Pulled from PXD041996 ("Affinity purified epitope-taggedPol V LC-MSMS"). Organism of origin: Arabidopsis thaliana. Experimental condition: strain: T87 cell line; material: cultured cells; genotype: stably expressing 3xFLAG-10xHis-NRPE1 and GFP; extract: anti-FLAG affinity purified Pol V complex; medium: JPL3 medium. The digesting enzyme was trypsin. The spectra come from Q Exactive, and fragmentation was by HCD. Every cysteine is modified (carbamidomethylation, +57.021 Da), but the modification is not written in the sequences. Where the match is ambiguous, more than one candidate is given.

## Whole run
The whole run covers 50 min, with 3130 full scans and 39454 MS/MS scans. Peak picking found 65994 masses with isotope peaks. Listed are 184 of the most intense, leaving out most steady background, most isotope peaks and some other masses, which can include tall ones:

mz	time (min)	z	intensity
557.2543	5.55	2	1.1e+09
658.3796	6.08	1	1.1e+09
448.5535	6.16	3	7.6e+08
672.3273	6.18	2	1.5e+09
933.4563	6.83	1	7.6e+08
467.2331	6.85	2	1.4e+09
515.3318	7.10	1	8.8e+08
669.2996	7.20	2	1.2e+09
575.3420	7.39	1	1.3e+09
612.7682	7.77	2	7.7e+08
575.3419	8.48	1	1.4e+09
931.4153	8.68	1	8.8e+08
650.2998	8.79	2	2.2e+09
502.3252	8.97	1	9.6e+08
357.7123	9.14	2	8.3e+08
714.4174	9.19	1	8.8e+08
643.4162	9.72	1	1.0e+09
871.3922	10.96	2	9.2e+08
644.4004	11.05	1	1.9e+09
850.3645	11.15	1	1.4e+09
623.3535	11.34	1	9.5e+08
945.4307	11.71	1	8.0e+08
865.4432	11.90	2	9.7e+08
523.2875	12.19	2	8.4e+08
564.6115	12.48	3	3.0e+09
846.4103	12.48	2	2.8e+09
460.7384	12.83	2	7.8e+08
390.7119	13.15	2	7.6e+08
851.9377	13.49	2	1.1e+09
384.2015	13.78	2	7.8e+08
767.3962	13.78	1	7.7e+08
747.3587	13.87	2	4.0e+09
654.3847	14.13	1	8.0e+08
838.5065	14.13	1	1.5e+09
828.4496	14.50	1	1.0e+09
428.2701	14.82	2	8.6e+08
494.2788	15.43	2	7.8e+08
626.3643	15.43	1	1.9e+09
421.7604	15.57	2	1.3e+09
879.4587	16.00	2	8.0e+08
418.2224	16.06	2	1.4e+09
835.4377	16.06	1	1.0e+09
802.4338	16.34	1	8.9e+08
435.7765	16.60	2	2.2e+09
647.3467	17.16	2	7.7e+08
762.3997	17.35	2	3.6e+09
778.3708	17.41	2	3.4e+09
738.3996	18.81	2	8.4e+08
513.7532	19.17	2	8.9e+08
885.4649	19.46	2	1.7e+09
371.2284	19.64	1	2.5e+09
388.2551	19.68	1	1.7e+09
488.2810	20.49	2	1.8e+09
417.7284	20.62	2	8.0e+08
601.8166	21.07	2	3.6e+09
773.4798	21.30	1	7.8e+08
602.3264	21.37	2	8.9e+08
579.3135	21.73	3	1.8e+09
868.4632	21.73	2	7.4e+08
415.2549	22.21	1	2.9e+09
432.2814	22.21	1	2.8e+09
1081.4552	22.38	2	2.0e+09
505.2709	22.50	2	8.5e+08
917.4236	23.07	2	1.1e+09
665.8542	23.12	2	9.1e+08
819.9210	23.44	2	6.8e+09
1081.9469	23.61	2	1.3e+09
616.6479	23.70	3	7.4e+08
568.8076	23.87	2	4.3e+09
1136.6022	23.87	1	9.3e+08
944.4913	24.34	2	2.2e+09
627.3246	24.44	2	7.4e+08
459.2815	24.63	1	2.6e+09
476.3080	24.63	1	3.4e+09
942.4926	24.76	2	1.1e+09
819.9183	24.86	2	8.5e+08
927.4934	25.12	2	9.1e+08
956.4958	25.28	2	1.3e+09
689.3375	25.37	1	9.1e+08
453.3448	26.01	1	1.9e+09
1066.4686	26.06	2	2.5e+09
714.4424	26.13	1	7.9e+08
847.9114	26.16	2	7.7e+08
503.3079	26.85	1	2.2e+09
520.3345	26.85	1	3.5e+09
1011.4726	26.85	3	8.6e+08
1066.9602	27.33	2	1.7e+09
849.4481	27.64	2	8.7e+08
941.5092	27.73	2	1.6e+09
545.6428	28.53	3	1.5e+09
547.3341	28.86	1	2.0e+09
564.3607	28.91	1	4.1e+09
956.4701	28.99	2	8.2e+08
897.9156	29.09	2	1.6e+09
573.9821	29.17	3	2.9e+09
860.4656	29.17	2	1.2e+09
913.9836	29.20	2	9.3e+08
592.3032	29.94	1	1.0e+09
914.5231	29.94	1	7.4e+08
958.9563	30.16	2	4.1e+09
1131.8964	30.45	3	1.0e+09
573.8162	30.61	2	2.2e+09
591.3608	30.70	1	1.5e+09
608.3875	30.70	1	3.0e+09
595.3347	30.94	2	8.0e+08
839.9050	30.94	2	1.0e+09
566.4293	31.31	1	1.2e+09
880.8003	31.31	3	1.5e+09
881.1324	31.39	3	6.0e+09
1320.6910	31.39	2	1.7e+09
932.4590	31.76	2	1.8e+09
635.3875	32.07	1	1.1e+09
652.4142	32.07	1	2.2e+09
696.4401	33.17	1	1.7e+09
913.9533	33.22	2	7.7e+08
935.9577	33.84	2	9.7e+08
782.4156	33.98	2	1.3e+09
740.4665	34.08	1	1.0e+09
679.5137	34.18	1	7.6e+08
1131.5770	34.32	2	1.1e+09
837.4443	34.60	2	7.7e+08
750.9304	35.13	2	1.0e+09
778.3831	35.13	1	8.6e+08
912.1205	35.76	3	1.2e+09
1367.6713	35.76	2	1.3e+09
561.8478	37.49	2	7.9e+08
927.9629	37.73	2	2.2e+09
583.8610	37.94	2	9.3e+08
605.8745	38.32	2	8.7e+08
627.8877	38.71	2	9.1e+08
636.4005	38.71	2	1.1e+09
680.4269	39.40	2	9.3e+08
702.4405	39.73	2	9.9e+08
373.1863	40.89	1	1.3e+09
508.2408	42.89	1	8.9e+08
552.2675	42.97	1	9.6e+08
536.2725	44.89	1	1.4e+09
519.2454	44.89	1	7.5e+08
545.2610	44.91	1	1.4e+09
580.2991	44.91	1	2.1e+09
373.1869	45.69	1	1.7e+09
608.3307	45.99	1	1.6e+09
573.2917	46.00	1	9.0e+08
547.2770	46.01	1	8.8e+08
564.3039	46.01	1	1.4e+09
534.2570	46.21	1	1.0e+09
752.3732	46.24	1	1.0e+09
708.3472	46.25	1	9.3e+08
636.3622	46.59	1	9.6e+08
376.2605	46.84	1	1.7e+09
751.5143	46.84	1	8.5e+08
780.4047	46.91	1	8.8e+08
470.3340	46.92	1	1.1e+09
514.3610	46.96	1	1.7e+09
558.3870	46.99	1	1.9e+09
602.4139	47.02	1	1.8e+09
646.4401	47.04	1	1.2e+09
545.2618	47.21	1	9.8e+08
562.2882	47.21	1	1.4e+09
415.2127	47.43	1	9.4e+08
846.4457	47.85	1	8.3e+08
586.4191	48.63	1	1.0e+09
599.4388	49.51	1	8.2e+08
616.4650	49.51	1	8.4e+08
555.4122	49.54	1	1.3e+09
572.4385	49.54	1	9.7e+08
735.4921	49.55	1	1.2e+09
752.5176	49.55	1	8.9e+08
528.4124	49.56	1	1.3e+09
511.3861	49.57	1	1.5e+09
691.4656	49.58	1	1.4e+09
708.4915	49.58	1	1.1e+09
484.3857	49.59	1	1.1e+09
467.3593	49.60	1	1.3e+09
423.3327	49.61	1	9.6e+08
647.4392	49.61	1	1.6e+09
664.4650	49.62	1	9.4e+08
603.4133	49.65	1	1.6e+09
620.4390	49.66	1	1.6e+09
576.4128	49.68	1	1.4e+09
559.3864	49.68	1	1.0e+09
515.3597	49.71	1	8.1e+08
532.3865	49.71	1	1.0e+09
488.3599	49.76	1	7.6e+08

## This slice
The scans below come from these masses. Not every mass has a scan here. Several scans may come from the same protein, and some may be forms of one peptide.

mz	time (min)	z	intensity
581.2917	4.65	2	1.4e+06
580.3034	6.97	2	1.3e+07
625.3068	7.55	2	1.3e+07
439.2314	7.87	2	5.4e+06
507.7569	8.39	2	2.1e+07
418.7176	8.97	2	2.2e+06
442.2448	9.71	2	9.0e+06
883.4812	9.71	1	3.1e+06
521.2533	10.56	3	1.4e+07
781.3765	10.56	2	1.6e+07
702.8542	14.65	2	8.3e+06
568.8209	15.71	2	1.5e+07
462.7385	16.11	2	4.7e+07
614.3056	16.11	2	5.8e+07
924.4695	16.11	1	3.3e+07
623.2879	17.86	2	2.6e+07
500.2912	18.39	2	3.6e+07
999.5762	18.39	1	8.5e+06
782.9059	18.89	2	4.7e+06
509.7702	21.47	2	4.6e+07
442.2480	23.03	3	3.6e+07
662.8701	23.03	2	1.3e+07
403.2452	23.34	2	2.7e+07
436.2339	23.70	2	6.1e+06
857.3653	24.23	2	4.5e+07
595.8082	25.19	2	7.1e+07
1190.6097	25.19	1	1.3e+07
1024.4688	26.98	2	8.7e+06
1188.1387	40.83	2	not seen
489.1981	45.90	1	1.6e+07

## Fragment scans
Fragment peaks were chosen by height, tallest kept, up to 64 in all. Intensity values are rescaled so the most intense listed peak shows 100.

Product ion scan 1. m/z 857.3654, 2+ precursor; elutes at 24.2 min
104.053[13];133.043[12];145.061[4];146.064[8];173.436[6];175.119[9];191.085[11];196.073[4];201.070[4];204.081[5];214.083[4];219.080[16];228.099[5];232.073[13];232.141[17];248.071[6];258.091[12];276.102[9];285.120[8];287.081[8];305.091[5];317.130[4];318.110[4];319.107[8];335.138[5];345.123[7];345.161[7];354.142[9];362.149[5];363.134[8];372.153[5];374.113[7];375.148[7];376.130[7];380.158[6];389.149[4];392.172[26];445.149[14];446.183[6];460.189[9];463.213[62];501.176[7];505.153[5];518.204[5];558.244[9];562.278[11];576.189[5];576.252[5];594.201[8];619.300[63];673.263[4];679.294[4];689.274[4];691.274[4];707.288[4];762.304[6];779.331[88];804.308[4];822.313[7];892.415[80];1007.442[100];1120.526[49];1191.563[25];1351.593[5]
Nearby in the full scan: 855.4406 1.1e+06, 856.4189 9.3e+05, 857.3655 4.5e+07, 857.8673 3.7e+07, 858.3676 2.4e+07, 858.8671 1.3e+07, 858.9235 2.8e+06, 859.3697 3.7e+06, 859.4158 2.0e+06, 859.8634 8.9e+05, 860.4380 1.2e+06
Annotation: imm M 104.053, imm C(cam) 133.043, int. SG 145.061, y1 175.119, a2 191.085, b2-H2O 201.070, int. CA-CO 204.081, b2 219.080, int. CA 232.073, y2 232.141, int. SC 248.071, b3-H2O 258.091, b3 276.102, int. GSC-H2O 287.081, int. GSC 305.091, int. CGV 317.130, int. SCA 319.107, a4 335.138, b4-H2O 345.123, int. CAL 345.161, b4 363.134, y3-NH3 375.148, int. GSCA 376.130, int. DLC 389.149, y3 392.172, y4-NH3 446.183, int. CALD 460.189, y4 463.213, b5-H2O 505.153, y5 562.278, b6-H2O 576.189, b6 594.201, y6 619.300, a7 679.294, b7-H2O 689.274, b7 707.288, y7-NH3 762.304, y7 779.331, b8-H2O 804.308, b8 822.313, y8 892.415, y9 1007.442, y10 1120.526, y11 1191.563, y12 1351.593
Top hit: MSGSCALDLCGVACGR
ID confidence: 99%
Close rivals: none
Source protein: Inositol-phosphate phosphatase (VTC4, Q9M8S8)

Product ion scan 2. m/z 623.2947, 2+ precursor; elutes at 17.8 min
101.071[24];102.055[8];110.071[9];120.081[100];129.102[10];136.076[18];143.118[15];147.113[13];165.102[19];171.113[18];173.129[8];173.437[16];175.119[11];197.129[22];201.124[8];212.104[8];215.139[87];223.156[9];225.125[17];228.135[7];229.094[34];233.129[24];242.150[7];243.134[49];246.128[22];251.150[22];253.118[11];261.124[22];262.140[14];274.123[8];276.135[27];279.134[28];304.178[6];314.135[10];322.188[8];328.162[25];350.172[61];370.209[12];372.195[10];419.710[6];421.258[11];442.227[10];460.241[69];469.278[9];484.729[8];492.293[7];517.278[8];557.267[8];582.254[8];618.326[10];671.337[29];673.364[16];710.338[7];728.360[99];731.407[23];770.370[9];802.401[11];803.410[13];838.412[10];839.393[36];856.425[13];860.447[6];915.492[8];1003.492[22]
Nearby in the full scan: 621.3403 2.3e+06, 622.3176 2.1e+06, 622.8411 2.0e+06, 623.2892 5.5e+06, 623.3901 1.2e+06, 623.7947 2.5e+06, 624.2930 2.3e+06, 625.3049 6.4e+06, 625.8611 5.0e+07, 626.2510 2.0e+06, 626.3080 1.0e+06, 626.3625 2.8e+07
Annotation: imm Q 101.071, y1-H2O 102.055, a2 143.118, b2 171.113, y2-H2O 201.124, b3 242.150, b4 370.209, b5 469.278, b8 770.370
Top hit: VAAQVEDGPCVT
ID confidence: 75%
Close rivals: none
Source protein: 6-phosphogluconate dehydrogenase, decarboxylating 3, chloroplastic (PGD3, Q9FFR3) (or a close relative), if the peptide is right

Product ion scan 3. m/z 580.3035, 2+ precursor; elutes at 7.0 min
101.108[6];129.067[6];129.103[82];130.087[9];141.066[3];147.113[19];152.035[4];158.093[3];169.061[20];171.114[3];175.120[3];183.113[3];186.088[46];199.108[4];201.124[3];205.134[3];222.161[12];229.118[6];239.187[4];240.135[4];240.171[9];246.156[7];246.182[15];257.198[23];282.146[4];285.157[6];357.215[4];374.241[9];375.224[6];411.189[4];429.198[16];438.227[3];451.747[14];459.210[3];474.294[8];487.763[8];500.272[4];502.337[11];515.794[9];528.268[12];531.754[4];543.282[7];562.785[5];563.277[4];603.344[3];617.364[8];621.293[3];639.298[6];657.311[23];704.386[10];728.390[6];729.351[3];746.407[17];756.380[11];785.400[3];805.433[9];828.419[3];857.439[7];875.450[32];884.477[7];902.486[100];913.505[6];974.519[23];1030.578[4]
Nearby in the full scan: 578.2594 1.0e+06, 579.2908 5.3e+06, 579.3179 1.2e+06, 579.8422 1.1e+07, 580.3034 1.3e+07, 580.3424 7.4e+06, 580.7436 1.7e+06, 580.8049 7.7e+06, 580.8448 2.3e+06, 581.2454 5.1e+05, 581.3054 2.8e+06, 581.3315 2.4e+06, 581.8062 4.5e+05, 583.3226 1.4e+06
Annotation: imm K 101.108, y1-H2O 129.103, y1-NH3 130.087, y1 147.113, a2 158.093, b2-NH3 169.061, b2 186.088, b3 285.157, y4-NH3 357.215, y4 374.241, y8^2 438.227, y9^2 487.763, y5 502.337, y10-NH3^2 543.282, y6 617.364, y7-H2O 728.390, y7 746.407, y8-H2O 857.439, y8 875.450, y9 974.519
Top hit: GQVEEDKGGIK
ID confidence: 99%
Close rivals: none
Source protein: Monodehydroascorbate reductase 1, peroxisomal (MDAR1, Q9LFA3)
Probable co-eluting peptide: KKPTTEVEVK (2+), giving y2 246.182, b2 257.198, y3 375.224, y4 474.294, y6 704.386, y7 805.433, y8 902.486, b8 913.505, y9 1030.578

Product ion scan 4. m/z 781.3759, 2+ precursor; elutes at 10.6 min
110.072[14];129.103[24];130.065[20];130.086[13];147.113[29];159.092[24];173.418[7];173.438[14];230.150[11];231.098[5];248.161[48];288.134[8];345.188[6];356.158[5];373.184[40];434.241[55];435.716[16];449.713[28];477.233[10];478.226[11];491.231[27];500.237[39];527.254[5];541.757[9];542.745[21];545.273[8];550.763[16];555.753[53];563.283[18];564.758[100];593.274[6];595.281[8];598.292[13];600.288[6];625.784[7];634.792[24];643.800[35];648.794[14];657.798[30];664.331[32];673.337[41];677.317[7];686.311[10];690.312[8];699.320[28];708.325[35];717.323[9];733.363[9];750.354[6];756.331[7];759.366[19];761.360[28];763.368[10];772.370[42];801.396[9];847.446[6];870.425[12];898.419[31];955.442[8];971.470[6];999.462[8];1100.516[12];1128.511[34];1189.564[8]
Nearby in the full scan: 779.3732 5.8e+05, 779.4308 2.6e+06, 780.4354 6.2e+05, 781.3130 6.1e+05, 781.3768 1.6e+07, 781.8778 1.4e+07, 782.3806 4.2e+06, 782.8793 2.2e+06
Annotation: imm H 110.072, y1-H2O 129.103, y1-NH3 130.086, y1 147.113, imm W 159.092, y2-H2O 230.150, int. TE 231.098, y2 248.161, int. WT 288.134, a3 345.188, b3-NH3 356.158, b3 373.184, y3 434.241, b8^2 449.713, b9-H2O^2 491.231, b9^2 500.237, b5 527.254, y4-H2O 545.273, b10-H2O^2 555.753, y4 563.283, b10^2 564.758, y10^2 595.281, b6 598.292, b11-H2O^2 648.794, b11^2 657.798, y5 664.331, y11^2 673.337, b12-H2O^2 699.320, b12^2 708.325, a7 733.363, b7 761.360, precursor-H2O^2 772.370, y6 801.396, a8 870.425, b8 898.419, a9 971.470, b9 999.462, a10 1100.516, b10 1128.511, y10 1189.564
Top hit: TDRPGAYHTEWTK
ID confidence: 99%
Close rivals: none
Source protein: 6-phosphogluconate dehydrogenase, decarboxylating 3, chloroplastic (PGD3, Q9FFR3) (or a close relative)

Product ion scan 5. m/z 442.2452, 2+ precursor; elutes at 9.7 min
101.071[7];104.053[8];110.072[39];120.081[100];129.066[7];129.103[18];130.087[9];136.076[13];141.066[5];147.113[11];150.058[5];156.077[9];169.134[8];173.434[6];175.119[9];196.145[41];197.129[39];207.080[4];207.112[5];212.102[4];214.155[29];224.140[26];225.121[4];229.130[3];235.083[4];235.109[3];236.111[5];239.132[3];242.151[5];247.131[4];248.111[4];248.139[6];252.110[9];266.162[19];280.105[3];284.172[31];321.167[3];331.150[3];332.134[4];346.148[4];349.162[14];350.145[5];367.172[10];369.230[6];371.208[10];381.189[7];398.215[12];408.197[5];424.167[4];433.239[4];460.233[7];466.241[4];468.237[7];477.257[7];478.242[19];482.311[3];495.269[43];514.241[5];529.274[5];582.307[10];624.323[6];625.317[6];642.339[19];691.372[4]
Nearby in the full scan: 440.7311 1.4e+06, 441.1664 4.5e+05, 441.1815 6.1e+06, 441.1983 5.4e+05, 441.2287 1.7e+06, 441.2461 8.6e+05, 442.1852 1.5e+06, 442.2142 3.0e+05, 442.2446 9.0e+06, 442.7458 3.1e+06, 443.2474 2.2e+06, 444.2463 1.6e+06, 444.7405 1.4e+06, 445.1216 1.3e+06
Annotation: a1 101.071, imm H 110.072, imm F 120.081, y1-H2O 129.103, y1-NH3 130.087, y1 147.113, int. PN 212.102, a2 214.155, b2-H2O 224.140, b2-NH3 225.121, b2 242.151, y4^2 248.139, int. NH 252.110, y2-H2O 266.162, y2 284.172, int. PNH 349.162, b3-H2O 371.208, y3-NH3 381.189, y3 398.215, precursor-H2O^2 433.239, y4-H2O 477.257, y4-NH3 478.242, y4 495.269, b5-H2O 582.307, y5 642.339
Top hit: QLFPNHK
ID confidence: 99%
Close rivals: none
Source protein: Inositol-phosphate phosphatase (VTC4, Q9M8S8)

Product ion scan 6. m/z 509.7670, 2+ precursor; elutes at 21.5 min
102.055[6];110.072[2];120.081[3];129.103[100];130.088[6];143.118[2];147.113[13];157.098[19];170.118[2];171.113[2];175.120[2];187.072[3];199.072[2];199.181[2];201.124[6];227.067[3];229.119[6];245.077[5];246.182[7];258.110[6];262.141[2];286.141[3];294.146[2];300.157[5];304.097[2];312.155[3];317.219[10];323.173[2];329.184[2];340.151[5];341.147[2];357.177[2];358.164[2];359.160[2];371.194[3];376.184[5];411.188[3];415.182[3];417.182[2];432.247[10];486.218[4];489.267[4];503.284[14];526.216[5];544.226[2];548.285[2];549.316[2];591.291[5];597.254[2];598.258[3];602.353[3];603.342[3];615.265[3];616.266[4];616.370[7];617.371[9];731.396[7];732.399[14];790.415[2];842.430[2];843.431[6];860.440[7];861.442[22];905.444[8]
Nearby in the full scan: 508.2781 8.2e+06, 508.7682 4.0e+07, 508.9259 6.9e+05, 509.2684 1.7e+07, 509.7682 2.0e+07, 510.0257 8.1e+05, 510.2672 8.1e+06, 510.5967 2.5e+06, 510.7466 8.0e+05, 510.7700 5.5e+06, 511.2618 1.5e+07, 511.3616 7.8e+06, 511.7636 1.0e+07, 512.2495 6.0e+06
Annotation: y1-H2O 129.103, y1-NH3 130.088, y1 147.113, a2 201.124, b2 229.119, y2 262.141, b3 286.141, y3-NH3 359.160, y3 376.184, b4 417.182, y4 489.267, y5 602.353, y7 790.415, y8 905.444
Top hit: LN[+0.9840]GMLLNDK
ID confidence: 99%
Close rivals: none
Source protein: Polyadenylate-binding protein 8 (PAB8, Q9FXA2) (or a close relative)

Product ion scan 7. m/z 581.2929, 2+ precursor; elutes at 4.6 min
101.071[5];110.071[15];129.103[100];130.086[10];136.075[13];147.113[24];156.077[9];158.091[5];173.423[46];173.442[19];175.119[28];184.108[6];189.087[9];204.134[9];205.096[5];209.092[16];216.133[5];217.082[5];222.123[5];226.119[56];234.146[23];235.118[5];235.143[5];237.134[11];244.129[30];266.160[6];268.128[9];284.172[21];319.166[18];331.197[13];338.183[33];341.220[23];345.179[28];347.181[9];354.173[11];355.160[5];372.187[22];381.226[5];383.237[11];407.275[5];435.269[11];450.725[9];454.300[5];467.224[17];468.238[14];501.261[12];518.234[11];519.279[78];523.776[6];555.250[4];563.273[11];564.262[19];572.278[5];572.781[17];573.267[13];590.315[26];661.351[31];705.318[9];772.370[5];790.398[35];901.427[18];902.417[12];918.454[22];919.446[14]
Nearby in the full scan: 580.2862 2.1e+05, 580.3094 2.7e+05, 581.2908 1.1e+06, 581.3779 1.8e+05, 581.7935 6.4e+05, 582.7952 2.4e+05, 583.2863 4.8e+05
Annotation: imm Q 101.071, y1-H2O 129.103, y1-NH3 130.086, y1 147.113, int. ST 189.087, a2 216.133, b2-H2O 226.119, y2 234.146, b2 244.129, b3-H2O 354.173, b3-NH3 355.160, b3 372.187, y9-H2O^2 450.725, y5-H2O 501.261, y5 519.279, y10^2 523.776, precursor-NH3^2 572.781, y6 590.315, y7 661.351, y8 790.398, y9-NH3 901.427, y9 918.454
Top hit: DKQEAAPSTSK
ID confidence: 99%
Close rivals: none
Source protein: Signal recognition particle subunit SRP72 (At1g67680, Q9FXD4)

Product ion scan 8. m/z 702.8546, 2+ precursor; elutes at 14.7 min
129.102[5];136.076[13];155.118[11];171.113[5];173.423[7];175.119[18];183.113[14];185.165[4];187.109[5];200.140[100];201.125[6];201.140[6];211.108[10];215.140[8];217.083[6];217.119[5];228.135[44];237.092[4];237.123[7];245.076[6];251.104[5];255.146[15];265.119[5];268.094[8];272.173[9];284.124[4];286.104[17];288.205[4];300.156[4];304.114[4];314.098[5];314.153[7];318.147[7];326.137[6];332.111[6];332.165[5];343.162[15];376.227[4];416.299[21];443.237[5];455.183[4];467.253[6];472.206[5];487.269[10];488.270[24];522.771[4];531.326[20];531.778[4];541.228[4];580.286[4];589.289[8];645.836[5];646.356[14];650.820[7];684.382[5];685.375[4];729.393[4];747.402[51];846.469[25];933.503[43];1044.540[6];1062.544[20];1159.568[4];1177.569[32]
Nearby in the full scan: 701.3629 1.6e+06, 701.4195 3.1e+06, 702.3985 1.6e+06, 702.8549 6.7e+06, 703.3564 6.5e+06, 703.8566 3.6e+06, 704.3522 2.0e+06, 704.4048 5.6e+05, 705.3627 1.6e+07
Annotation: y1 175.119, int. VT-H2O 183.113, int. SV 187.109, a2 200.140, int. VT 201.125, b2-NH3 211.108, int. ES 217.083, b2 228.135, int. DE 245.076, y2 288.205, int. DES-H2O 314.098, b3-NH3 326.137, int. DES 332.111, b3 343.162, y3 416.299, y8^2 467.253, b4 472.206, y9-H2O^2 522.771, y4 531.326, y9^2 531.778, b5-H2O 541.228, y10-H2O^2 580.286, y10^2 589.289, y11^2 645.836, y5 646.356, y6-H2O 729.393, y6 747.402, y7 846.469, y8 933.503, y9-H2O 1044.540, y9 1062.544, y10-H2O 1159.568, y10 1177.569
Top hit: NLDESVTDDKLR
ID confidence: 99%
Close rivals: none
Source protein: Polyadenylate-binding protein 8 (PAB8, Q9FXA2)

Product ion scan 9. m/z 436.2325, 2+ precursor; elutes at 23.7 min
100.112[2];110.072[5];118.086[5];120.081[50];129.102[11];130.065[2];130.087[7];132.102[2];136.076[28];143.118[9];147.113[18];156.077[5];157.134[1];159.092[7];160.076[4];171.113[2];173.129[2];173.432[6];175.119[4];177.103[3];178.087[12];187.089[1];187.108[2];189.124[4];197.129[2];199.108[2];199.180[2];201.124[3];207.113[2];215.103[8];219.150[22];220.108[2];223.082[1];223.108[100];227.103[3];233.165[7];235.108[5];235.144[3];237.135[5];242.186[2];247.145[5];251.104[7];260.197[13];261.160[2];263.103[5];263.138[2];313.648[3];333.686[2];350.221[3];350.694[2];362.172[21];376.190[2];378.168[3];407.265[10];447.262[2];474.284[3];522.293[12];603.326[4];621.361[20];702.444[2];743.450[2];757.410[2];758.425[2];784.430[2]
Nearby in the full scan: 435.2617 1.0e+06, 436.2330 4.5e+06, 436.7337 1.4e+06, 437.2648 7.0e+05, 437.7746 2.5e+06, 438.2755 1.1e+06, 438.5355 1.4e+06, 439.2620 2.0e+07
Annotation: imm F 120.081, y1-H2O 129.102, y1-NH3 130.087, imm Y 136.076, y1 147.113, int. VD-CO 187.108, int. VD 215.103, a2 223.108, int. FI-CO 233.165, int. DF-CO 235.108, int. YV-CO 235.144, y2-H2O 242.186, b2 251.104, y2 260.197, int. FI 261.160, int. DF 263.103, int. YV 263.138, int. VDF 362.172, int. DFI 376.190, int. YVD 378.168, y3 407.265, y4 522.293, y5 621.361, y6 784.430
Top hit: SYVDFIK
ID confidence: 98%
Close rivals: none
Source protein: Signal recognition particle subunit SRP72 (At1g67680, Q9FXD4)

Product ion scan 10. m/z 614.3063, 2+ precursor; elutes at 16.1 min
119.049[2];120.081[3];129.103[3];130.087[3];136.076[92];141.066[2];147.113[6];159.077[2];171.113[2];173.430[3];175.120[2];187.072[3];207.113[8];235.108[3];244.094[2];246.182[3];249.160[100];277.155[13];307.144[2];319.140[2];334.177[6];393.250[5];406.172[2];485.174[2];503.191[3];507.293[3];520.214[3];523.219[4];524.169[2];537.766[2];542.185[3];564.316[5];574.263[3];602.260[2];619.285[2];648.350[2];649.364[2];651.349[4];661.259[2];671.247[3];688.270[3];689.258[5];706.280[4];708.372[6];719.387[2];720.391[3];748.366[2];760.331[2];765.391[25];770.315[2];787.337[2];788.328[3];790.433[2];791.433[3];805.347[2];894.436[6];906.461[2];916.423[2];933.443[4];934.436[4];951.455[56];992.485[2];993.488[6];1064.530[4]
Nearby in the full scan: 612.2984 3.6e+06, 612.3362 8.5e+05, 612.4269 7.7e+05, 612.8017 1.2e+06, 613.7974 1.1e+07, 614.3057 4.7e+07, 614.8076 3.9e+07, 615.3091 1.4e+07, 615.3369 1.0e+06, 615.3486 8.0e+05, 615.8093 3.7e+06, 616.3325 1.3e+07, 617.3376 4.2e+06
Annotation: imm F 120.081, y1-H2O 129.103, y1-NH3 130.087, imm Y 136.076, y1 147.113, int. GE-CO 159.077, int. IG 171.113, int. GE 187.072, int. GEG 244.094, y2 246.182, a2 249.160, b2 277.155, int. GNF 319.140, b3 334.177, y3 393.250, int. SGNF 406.172, y4 507.293, y5 564.316, y6 651.349, y7 708.372, y8-NH3 748.366, y8 765.391, y9 894.436, y10-H2O 933.443, y10-NH3 934.436, y10 951.455, y11 1064.530
Top hit: YIGEGGSGNFVK
ID confidence: 99%
Close rivals: none
Source protein: 6-phosphogluconate dehydrogenase, decarboxylating 3, chloroplastic (PGD3, Q9FFR3) (or a close relative)

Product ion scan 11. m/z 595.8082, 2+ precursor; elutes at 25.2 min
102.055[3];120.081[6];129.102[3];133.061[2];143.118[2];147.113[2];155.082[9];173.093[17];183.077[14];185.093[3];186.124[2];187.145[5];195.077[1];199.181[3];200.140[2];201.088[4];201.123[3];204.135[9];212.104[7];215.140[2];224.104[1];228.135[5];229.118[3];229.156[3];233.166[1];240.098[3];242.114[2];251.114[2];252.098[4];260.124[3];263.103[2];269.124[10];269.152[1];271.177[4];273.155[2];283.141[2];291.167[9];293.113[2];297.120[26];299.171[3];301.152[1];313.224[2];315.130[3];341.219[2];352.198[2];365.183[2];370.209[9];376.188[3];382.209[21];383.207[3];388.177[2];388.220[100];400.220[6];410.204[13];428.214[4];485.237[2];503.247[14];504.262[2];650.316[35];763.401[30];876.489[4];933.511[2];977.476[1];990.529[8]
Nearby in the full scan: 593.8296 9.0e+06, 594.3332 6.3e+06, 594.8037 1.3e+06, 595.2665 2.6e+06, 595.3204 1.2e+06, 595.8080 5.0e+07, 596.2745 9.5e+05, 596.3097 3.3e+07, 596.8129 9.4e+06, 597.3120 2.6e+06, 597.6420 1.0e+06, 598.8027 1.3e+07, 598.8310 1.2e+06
Annotation: a1 102.055, imm F 120.081, y1-H2O 129.102, y1 147.113, a2 173.093, b2-H2O 183.077, int. PS 185.093, y2-H2O 186.124, b2 201.088, y2 204.135, int. PSG-H2O 224.104, int. GGL 228.135, b3-H2O 240.098, int. PSG 242.114, int. FD 263.103, y3-H2O 273.155, y3 291.167, b4-H2O 297.120, int. AGGL 299.171, b4 315.130, int. GGLI 341.219, y4-H2O 370.209, int. IFD 376.188, y4 388.220, a5 400.220, b5-H2O 410.204, b5 428.214, y5-H2O 485.237, y5 503.247, y6 650.316, y7 763.401, y8 876.489, y9 933.511, y10 990.529
Top hit: EAGGLIFDPSGK
ID confidence: 99%
Close rivals: none
Source protein: Inositol-phosphate phosphatase (VTC4, Q9M8S8)

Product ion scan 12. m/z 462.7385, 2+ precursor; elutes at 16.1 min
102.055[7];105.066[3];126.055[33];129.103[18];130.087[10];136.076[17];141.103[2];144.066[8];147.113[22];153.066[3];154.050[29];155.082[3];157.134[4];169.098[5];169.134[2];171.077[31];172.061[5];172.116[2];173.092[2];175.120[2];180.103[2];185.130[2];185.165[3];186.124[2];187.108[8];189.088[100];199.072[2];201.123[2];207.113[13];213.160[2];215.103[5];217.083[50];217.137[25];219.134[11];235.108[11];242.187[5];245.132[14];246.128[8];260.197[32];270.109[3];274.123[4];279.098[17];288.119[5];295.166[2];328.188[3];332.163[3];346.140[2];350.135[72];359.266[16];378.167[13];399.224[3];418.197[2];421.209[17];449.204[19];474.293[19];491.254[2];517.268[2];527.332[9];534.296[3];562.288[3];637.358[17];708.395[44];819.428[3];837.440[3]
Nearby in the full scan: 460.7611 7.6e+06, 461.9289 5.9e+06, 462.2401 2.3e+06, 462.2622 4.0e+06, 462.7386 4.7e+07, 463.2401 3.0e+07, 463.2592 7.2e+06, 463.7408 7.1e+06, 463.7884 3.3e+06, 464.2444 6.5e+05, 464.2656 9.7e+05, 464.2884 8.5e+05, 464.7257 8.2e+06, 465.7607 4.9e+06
Annotation: imm E 102.055, y1-H2O 129.103, y1-NH3 130.087, imm Y 136.076, y1 147.113, int. VL-CO 185.165, int. DV-CO 187.108, a2 189.088, b2-H2O 199.072, int. AY-CO 207.113, int. VL 213.160, int. DV 215.103, b2 217.083, int. AY 235.108, y2-H2O 242.187, y2 260.197, b3-H2O 270.109, int. YD 279.098, b3 288.119, int. DVL 328.188, int. AYD 350.135, y3 359.266, int. YDV 378.167, int. AYDV 449.204, y4 474.293, int. YDVL 491.254, y5 637.358, y6 708.395, y7-H2O 819.428, y7 837.440
Top hit: SEAYDVLK
ID confidence: 99%
Close rivals: none
Source protein: 6-phosphogluconate dehydrogenase, decarboxylating 3, chloroplastic (PGD3, Q9FFR3) (or a close relative)

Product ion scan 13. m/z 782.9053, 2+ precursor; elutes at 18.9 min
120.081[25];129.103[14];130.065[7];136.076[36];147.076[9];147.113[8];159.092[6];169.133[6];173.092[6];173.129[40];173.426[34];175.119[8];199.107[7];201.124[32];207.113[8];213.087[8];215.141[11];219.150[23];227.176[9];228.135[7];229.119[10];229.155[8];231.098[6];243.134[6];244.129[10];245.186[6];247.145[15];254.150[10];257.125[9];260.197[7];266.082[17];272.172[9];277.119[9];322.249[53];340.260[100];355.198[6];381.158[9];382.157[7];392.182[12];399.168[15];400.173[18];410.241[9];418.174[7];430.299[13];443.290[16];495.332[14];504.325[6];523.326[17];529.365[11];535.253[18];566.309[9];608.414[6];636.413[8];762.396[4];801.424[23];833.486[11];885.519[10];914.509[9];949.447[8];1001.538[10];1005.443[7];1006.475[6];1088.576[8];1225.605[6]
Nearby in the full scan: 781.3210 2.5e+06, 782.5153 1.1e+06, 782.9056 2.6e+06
Annotation: imm F 120.081, a2 219.150, y2-H2O 228.135, y2-NH3 229.119, b2 247.145, y7 801.424, y8 914.509, y9 1001.538, y10 1088.576
Top hit: VFETSSISQRPSQV
ID confidence: 90%
Close rivals: none
Source protein: Plant UBX domain-containing protein 1 (PUX1, Q9LK22)

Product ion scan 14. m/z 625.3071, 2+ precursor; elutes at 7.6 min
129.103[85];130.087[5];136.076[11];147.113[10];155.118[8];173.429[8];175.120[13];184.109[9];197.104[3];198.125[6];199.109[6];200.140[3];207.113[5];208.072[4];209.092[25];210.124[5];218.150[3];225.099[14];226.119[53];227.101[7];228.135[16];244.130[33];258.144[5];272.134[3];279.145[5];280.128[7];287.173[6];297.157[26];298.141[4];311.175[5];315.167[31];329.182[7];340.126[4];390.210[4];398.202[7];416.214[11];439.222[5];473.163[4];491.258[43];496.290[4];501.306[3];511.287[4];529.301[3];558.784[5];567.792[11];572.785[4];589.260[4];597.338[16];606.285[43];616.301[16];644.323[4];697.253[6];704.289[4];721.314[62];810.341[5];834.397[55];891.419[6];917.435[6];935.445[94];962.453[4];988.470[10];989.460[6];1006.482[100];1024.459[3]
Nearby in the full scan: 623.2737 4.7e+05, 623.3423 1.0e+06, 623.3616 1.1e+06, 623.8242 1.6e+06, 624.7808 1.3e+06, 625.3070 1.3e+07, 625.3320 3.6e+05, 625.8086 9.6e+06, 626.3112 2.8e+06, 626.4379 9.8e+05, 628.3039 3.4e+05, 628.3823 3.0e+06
Annotation: y1 175.120, int. KA 200.140, b2-H2O 226.119, b2-NH3 227.101, b2 244.130, y2-NH3 272.134, a3 287.173, b3-H2O 297.157, b3-NH3 298.141, b3 315.167, y3 390.210, b4-H2O 398.202, b4 416.214, y4 491.258, a5 501.306, b5-H2O 511.287, b5 529.301, y10-H2O^2 558.784, y10^2 567.792, y5-NH3 589.260, y5 606.285, precursor-H2O^2 616.301, b6 644.323, y6-NH3 704.289, y6 721.314, y7 834.397, y8-H2O 917.435, y8 935.445, y9-H2O 988.470, y9-NH3 989.460, y9 1006.482
Top hit: DKATLDDTTNR
ID confidence: 99%
Close rivals: none
Source protein: Inositol-phosphate phosphatase (VTC4, Q9M8S8)

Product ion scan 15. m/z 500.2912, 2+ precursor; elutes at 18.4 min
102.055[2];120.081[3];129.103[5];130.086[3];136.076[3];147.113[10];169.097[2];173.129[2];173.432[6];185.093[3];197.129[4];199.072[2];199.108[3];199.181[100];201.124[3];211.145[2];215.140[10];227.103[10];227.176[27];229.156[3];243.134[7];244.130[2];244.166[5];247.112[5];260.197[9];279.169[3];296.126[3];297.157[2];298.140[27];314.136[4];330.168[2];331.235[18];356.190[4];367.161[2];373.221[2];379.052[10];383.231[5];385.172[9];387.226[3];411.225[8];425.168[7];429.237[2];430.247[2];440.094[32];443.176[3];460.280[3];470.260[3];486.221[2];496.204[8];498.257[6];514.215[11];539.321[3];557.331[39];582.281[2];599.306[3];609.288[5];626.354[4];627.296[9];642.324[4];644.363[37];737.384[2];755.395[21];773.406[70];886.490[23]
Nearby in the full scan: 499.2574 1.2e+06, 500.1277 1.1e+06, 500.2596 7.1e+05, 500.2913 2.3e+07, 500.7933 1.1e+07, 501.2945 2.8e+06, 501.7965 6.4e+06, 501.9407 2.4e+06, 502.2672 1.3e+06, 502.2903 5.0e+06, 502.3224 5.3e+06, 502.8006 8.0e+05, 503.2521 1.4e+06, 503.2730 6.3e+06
Annotation: imm E 102.055, y1-H2O 129.103, y1-NH3 130.086, y1 147.113, int. SP 185.093, int. PE-CO 199.108, a2 199.181, int. LE-CO 215.140, int. PE 227.103, b2 227.176, int. LE 243.134, y2 260.197, y5^2 279.169, int. ESP-H2O 296.126, int. PEA 298.140, int. ESP 314.136, int. LES 330.168, y3 331.235, int. SPEA 385.172, int. PEAL 411.225, int. ESPE 443.176, y4 460.280, y5-H2O 539.321, y5 557.331, y6-H2O 626.354, y6 644.363, y7-H2O 755.395, y7 773.406, y8 886.490
Top hit: LLESPEALK
ID confidence: 99%
Close rivals: none
Source protein: Polyadenylate-binding protein 8 (PAB8, Q9FXA2) (or a close relative)

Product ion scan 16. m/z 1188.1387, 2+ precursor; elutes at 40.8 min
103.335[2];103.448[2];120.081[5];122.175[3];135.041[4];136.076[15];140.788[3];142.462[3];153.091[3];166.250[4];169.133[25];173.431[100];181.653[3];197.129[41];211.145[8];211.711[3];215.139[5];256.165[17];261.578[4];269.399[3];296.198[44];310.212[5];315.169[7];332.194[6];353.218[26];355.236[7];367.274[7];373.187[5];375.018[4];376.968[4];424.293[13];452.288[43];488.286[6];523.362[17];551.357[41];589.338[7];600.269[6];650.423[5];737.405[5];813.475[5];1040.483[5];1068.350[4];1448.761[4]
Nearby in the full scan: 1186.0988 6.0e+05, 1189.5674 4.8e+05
Annotation: imm F 120.081, imm Y 136.076, a2 169.133, b2 197.129, int. PI 211.145, int. VVG 256.165, b3 296.198, y3-NH3 315.169, y3 332.194, int. PVVG 353.218, int. VVGV 355.236, a5 424.293, b5 452.288, y5 488.286, a6 523.362, b6 551.357, y6 589.338, int. PIMEE 600.269, b7 650.423, y13 1448.761
Top hit: VPVVGVVYNPIMEELFTGVQGK
ID confidence: 90%
Close rivals: none
Source protein: Inositol-phosphate phosphatase (VTC4, Q9M8S8)

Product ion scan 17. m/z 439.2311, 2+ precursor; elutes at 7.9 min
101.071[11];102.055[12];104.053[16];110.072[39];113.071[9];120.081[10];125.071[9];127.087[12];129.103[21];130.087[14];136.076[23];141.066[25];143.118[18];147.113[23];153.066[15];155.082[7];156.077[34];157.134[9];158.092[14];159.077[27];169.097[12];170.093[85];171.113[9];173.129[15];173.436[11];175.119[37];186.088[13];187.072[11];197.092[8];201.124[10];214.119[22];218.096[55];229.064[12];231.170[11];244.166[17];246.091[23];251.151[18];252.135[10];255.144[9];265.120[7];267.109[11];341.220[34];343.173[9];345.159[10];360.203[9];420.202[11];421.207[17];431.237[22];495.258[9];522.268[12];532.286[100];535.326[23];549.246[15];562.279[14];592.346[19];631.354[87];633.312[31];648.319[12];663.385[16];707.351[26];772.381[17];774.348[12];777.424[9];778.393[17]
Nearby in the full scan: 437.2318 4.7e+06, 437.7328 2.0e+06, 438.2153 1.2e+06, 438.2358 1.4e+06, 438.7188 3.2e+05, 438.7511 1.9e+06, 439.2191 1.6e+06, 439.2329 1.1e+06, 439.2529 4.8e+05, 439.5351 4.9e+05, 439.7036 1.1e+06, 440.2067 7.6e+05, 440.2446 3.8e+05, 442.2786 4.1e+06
Annotation: imm Q 101.071, imm Y 136.076, a2 143.118, y1-NH3 158.092, b2 171.113, y1 175.119, y2-NH3 255.144, y4 522.268, y6 707.351, y7 778.393
Top hit: VAGQYSPR
ID confidence: 65%
Close rivals: none
Source protein: 6-phosphogluconate dehydrogenase, decarboxylating 3, chloroplastic (PGD3, Q9FFR3), if the peptide is right

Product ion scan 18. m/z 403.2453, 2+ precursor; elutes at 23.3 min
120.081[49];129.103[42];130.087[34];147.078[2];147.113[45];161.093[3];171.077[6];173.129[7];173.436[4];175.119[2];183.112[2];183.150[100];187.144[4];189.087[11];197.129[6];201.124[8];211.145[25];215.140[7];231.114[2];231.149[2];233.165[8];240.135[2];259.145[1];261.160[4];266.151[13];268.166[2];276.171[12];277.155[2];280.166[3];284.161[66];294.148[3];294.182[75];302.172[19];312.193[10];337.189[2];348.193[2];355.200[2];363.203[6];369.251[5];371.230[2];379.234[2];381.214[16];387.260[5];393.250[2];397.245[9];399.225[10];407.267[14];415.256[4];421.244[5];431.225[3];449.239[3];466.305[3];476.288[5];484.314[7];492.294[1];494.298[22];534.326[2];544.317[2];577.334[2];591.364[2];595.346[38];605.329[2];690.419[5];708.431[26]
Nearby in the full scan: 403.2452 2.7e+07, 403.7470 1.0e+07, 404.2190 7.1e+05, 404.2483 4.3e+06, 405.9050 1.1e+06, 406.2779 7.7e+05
Annotation: imm F 120.081, y1-H2O 129.103, y1-NH3 130.087, y1 147.113, int. TS-CO 161.093, int. TS-H2O 171.077, int. SL-CO 173.129, int. SL-H2O 183.112, a2 183.150, int. LT-CO 187.144, int. TS 189.087, int. LT-H2O 197.129, int. SL 201.124, b2 211.145, int. LT 215.140, int. LF-CO 233.165, int. LF 261.160, y2-H2O 276.171, y2-NH3 277.155, int. LTS-H2O 284.161, y2 294.182, int. LTS 302.172, b3 312.193, int. SLF 348.193, a4 371.230, b4-H2O 381.214, b4 399.225, y3 407.267, int. LTSL 415.256, int. TSLF 449.239, y4-H2O 476.288, y4 494.298, y5-H2O 577.334, y5 595.346, y6-H2O 690.419, y6 708.431
Top hit: PLTSLFK
ID confidence: 99%
Close rivals: none
Source protein: Monodehydroascorbate reductase 1, peroxisomal (MDAR1, Q9LFA3)

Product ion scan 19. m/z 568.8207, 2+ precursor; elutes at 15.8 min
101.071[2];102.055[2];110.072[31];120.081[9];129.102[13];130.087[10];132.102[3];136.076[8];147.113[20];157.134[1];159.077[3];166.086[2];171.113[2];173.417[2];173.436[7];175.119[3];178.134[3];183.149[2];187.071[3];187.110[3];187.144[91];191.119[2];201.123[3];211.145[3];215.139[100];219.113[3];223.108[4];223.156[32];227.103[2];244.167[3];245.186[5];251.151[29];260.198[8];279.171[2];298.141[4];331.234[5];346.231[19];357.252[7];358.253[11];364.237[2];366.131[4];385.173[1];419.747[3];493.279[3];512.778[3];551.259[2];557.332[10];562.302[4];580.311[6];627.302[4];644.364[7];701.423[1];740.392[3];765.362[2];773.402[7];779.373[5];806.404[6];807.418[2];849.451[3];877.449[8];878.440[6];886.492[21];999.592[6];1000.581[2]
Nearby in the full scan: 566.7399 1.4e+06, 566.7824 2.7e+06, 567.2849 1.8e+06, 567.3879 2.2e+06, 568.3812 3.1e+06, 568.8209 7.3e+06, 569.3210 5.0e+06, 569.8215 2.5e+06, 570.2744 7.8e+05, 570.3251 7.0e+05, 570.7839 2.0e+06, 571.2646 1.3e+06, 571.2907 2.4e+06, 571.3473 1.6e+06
Compared with scan 15, the neutral mass is about 137.06 Da heavier. Recurring here: that scan's y1, y2, y3, y5, y5^2, y6, y7 and y8. Shifted by that mass: that scan's b2 to 364.237 (b3 here).
Annotation: imm E 102.055, imm H 110.072, y1-H2O 129.102, y1-NH3 130.087, y1 147.113, a2 223.156, b2 251.151, y2 260.198, y5^2 279.171, int. PEA 298.141, y3 331.234, b3 364.237, int. SPEA 385.173, b4 493.279, y5 557.332, b5-H2O 562.302, b5 580.311, y6 644.364, y7 773.402, b7 806.404, a8 849.451, b8 877.449, y8 886.492, y9 999.592
Top hit: HLLESPEALK
ID confidence: 99%
Close rivals: none
Source protein: Polyadenylate-binding protein 8 (PAB8, Q9FXA2) (or a close relative)

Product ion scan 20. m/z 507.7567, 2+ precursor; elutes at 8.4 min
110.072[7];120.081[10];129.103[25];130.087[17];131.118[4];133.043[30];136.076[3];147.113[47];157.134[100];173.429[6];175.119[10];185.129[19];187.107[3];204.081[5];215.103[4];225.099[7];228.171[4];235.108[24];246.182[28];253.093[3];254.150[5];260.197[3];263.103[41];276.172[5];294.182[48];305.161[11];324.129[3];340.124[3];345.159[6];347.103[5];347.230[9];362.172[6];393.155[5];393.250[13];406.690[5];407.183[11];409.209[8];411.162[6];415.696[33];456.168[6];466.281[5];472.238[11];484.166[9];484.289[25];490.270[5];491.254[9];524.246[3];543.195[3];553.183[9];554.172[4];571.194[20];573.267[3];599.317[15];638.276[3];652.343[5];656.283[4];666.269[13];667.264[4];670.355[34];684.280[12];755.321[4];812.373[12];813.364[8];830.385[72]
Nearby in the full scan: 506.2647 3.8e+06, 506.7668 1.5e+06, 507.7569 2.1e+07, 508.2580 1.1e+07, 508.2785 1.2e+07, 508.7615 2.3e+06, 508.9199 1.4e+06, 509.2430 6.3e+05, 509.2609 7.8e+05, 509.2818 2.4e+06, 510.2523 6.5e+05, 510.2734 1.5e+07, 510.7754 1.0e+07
Annotation: imm H 110.072, y1-H2O 129.103, y1-NH3 130.087, imm C(cam) 133.043, y1 147.113, a2 157.134, b2 185.129, int. HS 225.099, int. DH 253.093, y2 260.197, int. ADH 324.129, int. DHS 340.124, b3 345.159, int. CAD 347.103, y3 347.230, y7-H2O^2 406.690, y7-NH3^2 407.183, int. ADHS 411.162, y7^2 415.696, y4-H2O 466.281, y8^2 472.238, int. CADH 484.166, y4 484.289, y5 599.317, y6-H2O 652.343, y6 670.355, b7 755.321, y7-H2O 812.373, y7-NH3 813.364, y7 830.385
Top hit: ALCADHSIK
ID confidence: 99%
Close rivals: none
Source protein: Small ribosomal subunit protein eS12y (RPS12C, Q9SKZ3)

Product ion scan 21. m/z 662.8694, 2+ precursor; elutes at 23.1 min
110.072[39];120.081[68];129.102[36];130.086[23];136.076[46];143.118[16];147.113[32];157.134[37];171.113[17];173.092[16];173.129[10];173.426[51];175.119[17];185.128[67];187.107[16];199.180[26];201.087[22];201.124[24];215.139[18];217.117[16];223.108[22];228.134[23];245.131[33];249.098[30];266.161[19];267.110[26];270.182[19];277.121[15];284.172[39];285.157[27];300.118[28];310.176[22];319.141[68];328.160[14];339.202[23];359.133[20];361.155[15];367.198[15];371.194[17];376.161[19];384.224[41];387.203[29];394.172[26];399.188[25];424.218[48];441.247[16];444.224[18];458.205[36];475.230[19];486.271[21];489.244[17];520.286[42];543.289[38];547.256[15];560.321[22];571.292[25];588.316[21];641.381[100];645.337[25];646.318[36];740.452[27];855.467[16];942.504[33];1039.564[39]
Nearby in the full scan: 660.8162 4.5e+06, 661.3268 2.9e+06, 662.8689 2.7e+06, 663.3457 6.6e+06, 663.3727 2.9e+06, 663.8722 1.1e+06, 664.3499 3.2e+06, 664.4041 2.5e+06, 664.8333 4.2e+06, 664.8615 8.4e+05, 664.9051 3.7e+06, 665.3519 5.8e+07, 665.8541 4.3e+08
Annotation: imm H 110.072, imm F 120.081, y1-H2O 129.102, y1-NH3 130.086, y1 147.113, a2 157.134, b2 185.128, y2-H2O 266.161, y2 284.172, int. PSD 300.118, int. PSDV 399.188, y9^2 520.286, y5 641.381, y6 740.452, y7 855.467, y8 942.504, y9 1039.564
Top hit: LATPSDVPFIHK
ID confidence: 99%
Close rivals: none
Source protein: GCN5-related N-acetyltransferase 8 (GNAT8, Q9ZV06)

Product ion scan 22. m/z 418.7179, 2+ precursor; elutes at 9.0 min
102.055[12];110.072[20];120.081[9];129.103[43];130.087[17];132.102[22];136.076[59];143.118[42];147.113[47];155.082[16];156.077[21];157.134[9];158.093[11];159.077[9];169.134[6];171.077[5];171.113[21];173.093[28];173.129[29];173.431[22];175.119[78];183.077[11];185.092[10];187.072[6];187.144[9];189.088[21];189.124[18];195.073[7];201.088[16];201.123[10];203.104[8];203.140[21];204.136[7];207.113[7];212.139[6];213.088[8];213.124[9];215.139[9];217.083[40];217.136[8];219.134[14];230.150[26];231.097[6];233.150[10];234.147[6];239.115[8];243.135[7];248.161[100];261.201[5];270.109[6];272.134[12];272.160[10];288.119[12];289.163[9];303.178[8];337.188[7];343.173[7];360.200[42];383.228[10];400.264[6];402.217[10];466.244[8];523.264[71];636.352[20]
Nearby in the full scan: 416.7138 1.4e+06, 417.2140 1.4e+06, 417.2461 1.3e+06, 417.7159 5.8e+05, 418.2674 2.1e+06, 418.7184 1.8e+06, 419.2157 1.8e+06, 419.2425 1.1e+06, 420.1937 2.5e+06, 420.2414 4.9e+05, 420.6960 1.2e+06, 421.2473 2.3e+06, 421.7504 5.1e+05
Annotation: a1 102.055, imm Y 136.076, y1-NH3 158.093, a2 173.093, y1 175.119, b2-H2O 183.077, b2 201.088, y2-NH3 272.134, y2 289.163, y3-NH3 343.173, y3 360.200, y4 523.264, y5 636.352
Top hit: EAIYANR
ID confidence: 98%
Close rivals: none
Source protein: Signal recognition particle subunit SRP72 (At1g67680, Q9FXD4)

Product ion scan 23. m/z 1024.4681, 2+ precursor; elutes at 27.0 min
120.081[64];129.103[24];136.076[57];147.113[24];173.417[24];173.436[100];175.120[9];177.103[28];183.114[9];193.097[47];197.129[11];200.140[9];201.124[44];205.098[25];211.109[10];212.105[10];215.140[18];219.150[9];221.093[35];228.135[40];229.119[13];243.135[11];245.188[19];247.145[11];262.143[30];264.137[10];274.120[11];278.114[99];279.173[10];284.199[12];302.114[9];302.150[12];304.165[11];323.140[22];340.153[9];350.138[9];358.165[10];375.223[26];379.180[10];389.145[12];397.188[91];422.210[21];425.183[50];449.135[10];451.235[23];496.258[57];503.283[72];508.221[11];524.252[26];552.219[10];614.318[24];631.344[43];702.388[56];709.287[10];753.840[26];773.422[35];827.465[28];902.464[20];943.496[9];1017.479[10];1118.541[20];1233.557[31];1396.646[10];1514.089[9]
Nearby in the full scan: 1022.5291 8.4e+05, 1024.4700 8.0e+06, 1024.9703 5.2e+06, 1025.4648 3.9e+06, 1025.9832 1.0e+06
Annotation: imm F 120.081, y1-H2O 129.103, imm Y 136.076, y1 147.113, int. GF-CO 177.103, a2 193.097, int. VQ-CO 200.140, int. ID-CO 201.124, int. GF 205.098, int. FV-CO 219.150, b2 221.093, int. VQ 228.135, int. ID 229.119, int. FV 247.145, y2 262.143, b3 278.114, int. GFV 304.165, y3 375.223, a4 397.188, b4 425.183, a5 496.258, y5 503.283, b5 524.252, y6-NH3 614.318, y6 631.344, y7 702.388, y14-H2O^2 753.840, y8 773.422, y9 902.464, y10 1017.479, y11 1118.541, y12 1233.557, y13 1396.646
Top hit: GYGFVQYDTDEAAQGAIDK
ID confidence: 99%
Close rivals: none
Source protein: Polyadenylate-binding protein 8 (PAB8, Q9FXA2)

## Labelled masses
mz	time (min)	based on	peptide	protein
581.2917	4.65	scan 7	DKQEAAPSTSK	Signal recognition particle subunit SRP72 (Q9FXD4)
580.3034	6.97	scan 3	GQVEEDKGGIK	MDAR1
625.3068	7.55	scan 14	DKATLDDTTNR	VTC4
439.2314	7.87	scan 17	VAGQYSPR (uncertain)	PGD3, if the peptide is right
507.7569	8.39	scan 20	ALCADHSIK	RPS12C
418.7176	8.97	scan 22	EAIYANR	Signal recognition particle subunit SRP72 (Q9FXD4)
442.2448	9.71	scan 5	QLFPNHK	VTC4
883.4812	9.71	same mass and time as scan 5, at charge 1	QLFPNHK	VTC4
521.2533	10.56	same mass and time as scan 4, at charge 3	TDRPGAYHTEWTK	PGD3 (or a close relative)
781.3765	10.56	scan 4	TDRPGAYHTEWTK	PGD3 (or a close relative)
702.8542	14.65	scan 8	NLDESVTDDKLR	PAB8
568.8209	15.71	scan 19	HLLESPEALK	PAB8 (or a close relative)
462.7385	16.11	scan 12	SEAYDVLK	PGD3 (or a close relative)
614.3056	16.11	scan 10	YIGEGGSGNFVK	PGD3 (or a close relative)
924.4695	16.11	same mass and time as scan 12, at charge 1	SEAYDVLK	PGD3 (or a close relative)
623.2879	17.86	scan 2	VAAQVEDGPCVT (uncertain)	PGD3 (or a close relative), if the peptide is right
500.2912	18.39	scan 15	LLESPEALK	PAB8 (or a close relative)
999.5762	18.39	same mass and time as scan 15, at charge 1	LLESPEALK	PAB8 (or a close relative)
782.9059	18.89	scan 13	VFETSSISQRPSQV	PUX1
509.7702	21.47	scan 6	LN[+0.9840]GMLLNDK	PAB8 (or a close relative)
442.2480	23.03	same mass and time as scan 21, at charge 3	LATPSDVPFIHK	GNAT8
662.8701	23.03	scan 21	LATPSDVPFIHK	GNAT8
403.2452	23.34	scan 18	PLTSLFK	MDAR1
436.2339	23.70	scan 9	SYVDFIK	Signal recognition particle subunit SRP72 (Q9FXD4)
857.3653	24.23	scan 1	MSGSCALDLCGVACGR	VTC4
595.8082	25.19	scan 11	EAGGLIFDPSGK	VTC4
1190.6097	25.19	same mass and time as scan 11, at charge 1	EAGGLIFDPSGK	VTC4
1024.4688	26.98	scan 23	GYGFVQYDTDEAAQGAIDK	PAB8
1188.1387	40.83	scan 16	VPVVGVVYNPIMEELFTGVQGK	VTC4
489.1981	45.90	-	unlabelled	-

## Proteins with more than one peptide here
- Scans 1, 5, 11, 14 and 16: 5 peptides of Inositol-phosphate phosphatase (VTC4, Q9M8S8). These scans cover residues 61-67, 117-138, 169-179, 192-207 and 231-242 of its 271 residues.
- Scans 3 and 18: 2 peptides of Monodehydroascorbate reductase 1, peroxisomal (MDAR1, Q9LFA3). These scans cover residues 263-280 of its 434 residues.
- Scans 4, 10 and 12: 3 peptides of 6-phosphogluconate dehydrogenase, decarboxylating 3, chloroplastic (PGD3, Q9FFR3). These scans cover residues 177-188, 203-210 and 469-481 of its 487 residues. Each could also come from a close relative. Scans 2 and 17 may belong here too.
- Scans 6, 8, 15, 19 and 23: 5 peptides of Polyadenylate-binding protein 8 (PAB8, Q9FXA2). These scans cover residues 174-201, 333-344 and 626-635 of its 671 residues. 3 of the peptides could also come from a close relative.
- Scans 7, 9 and 22: 3 peptides of Signal recognition particle subunit SRP72 (At1g67680, Q9FXD4). These scans cover residues 264-270, 329-335 and 629-639 of its 664 residues.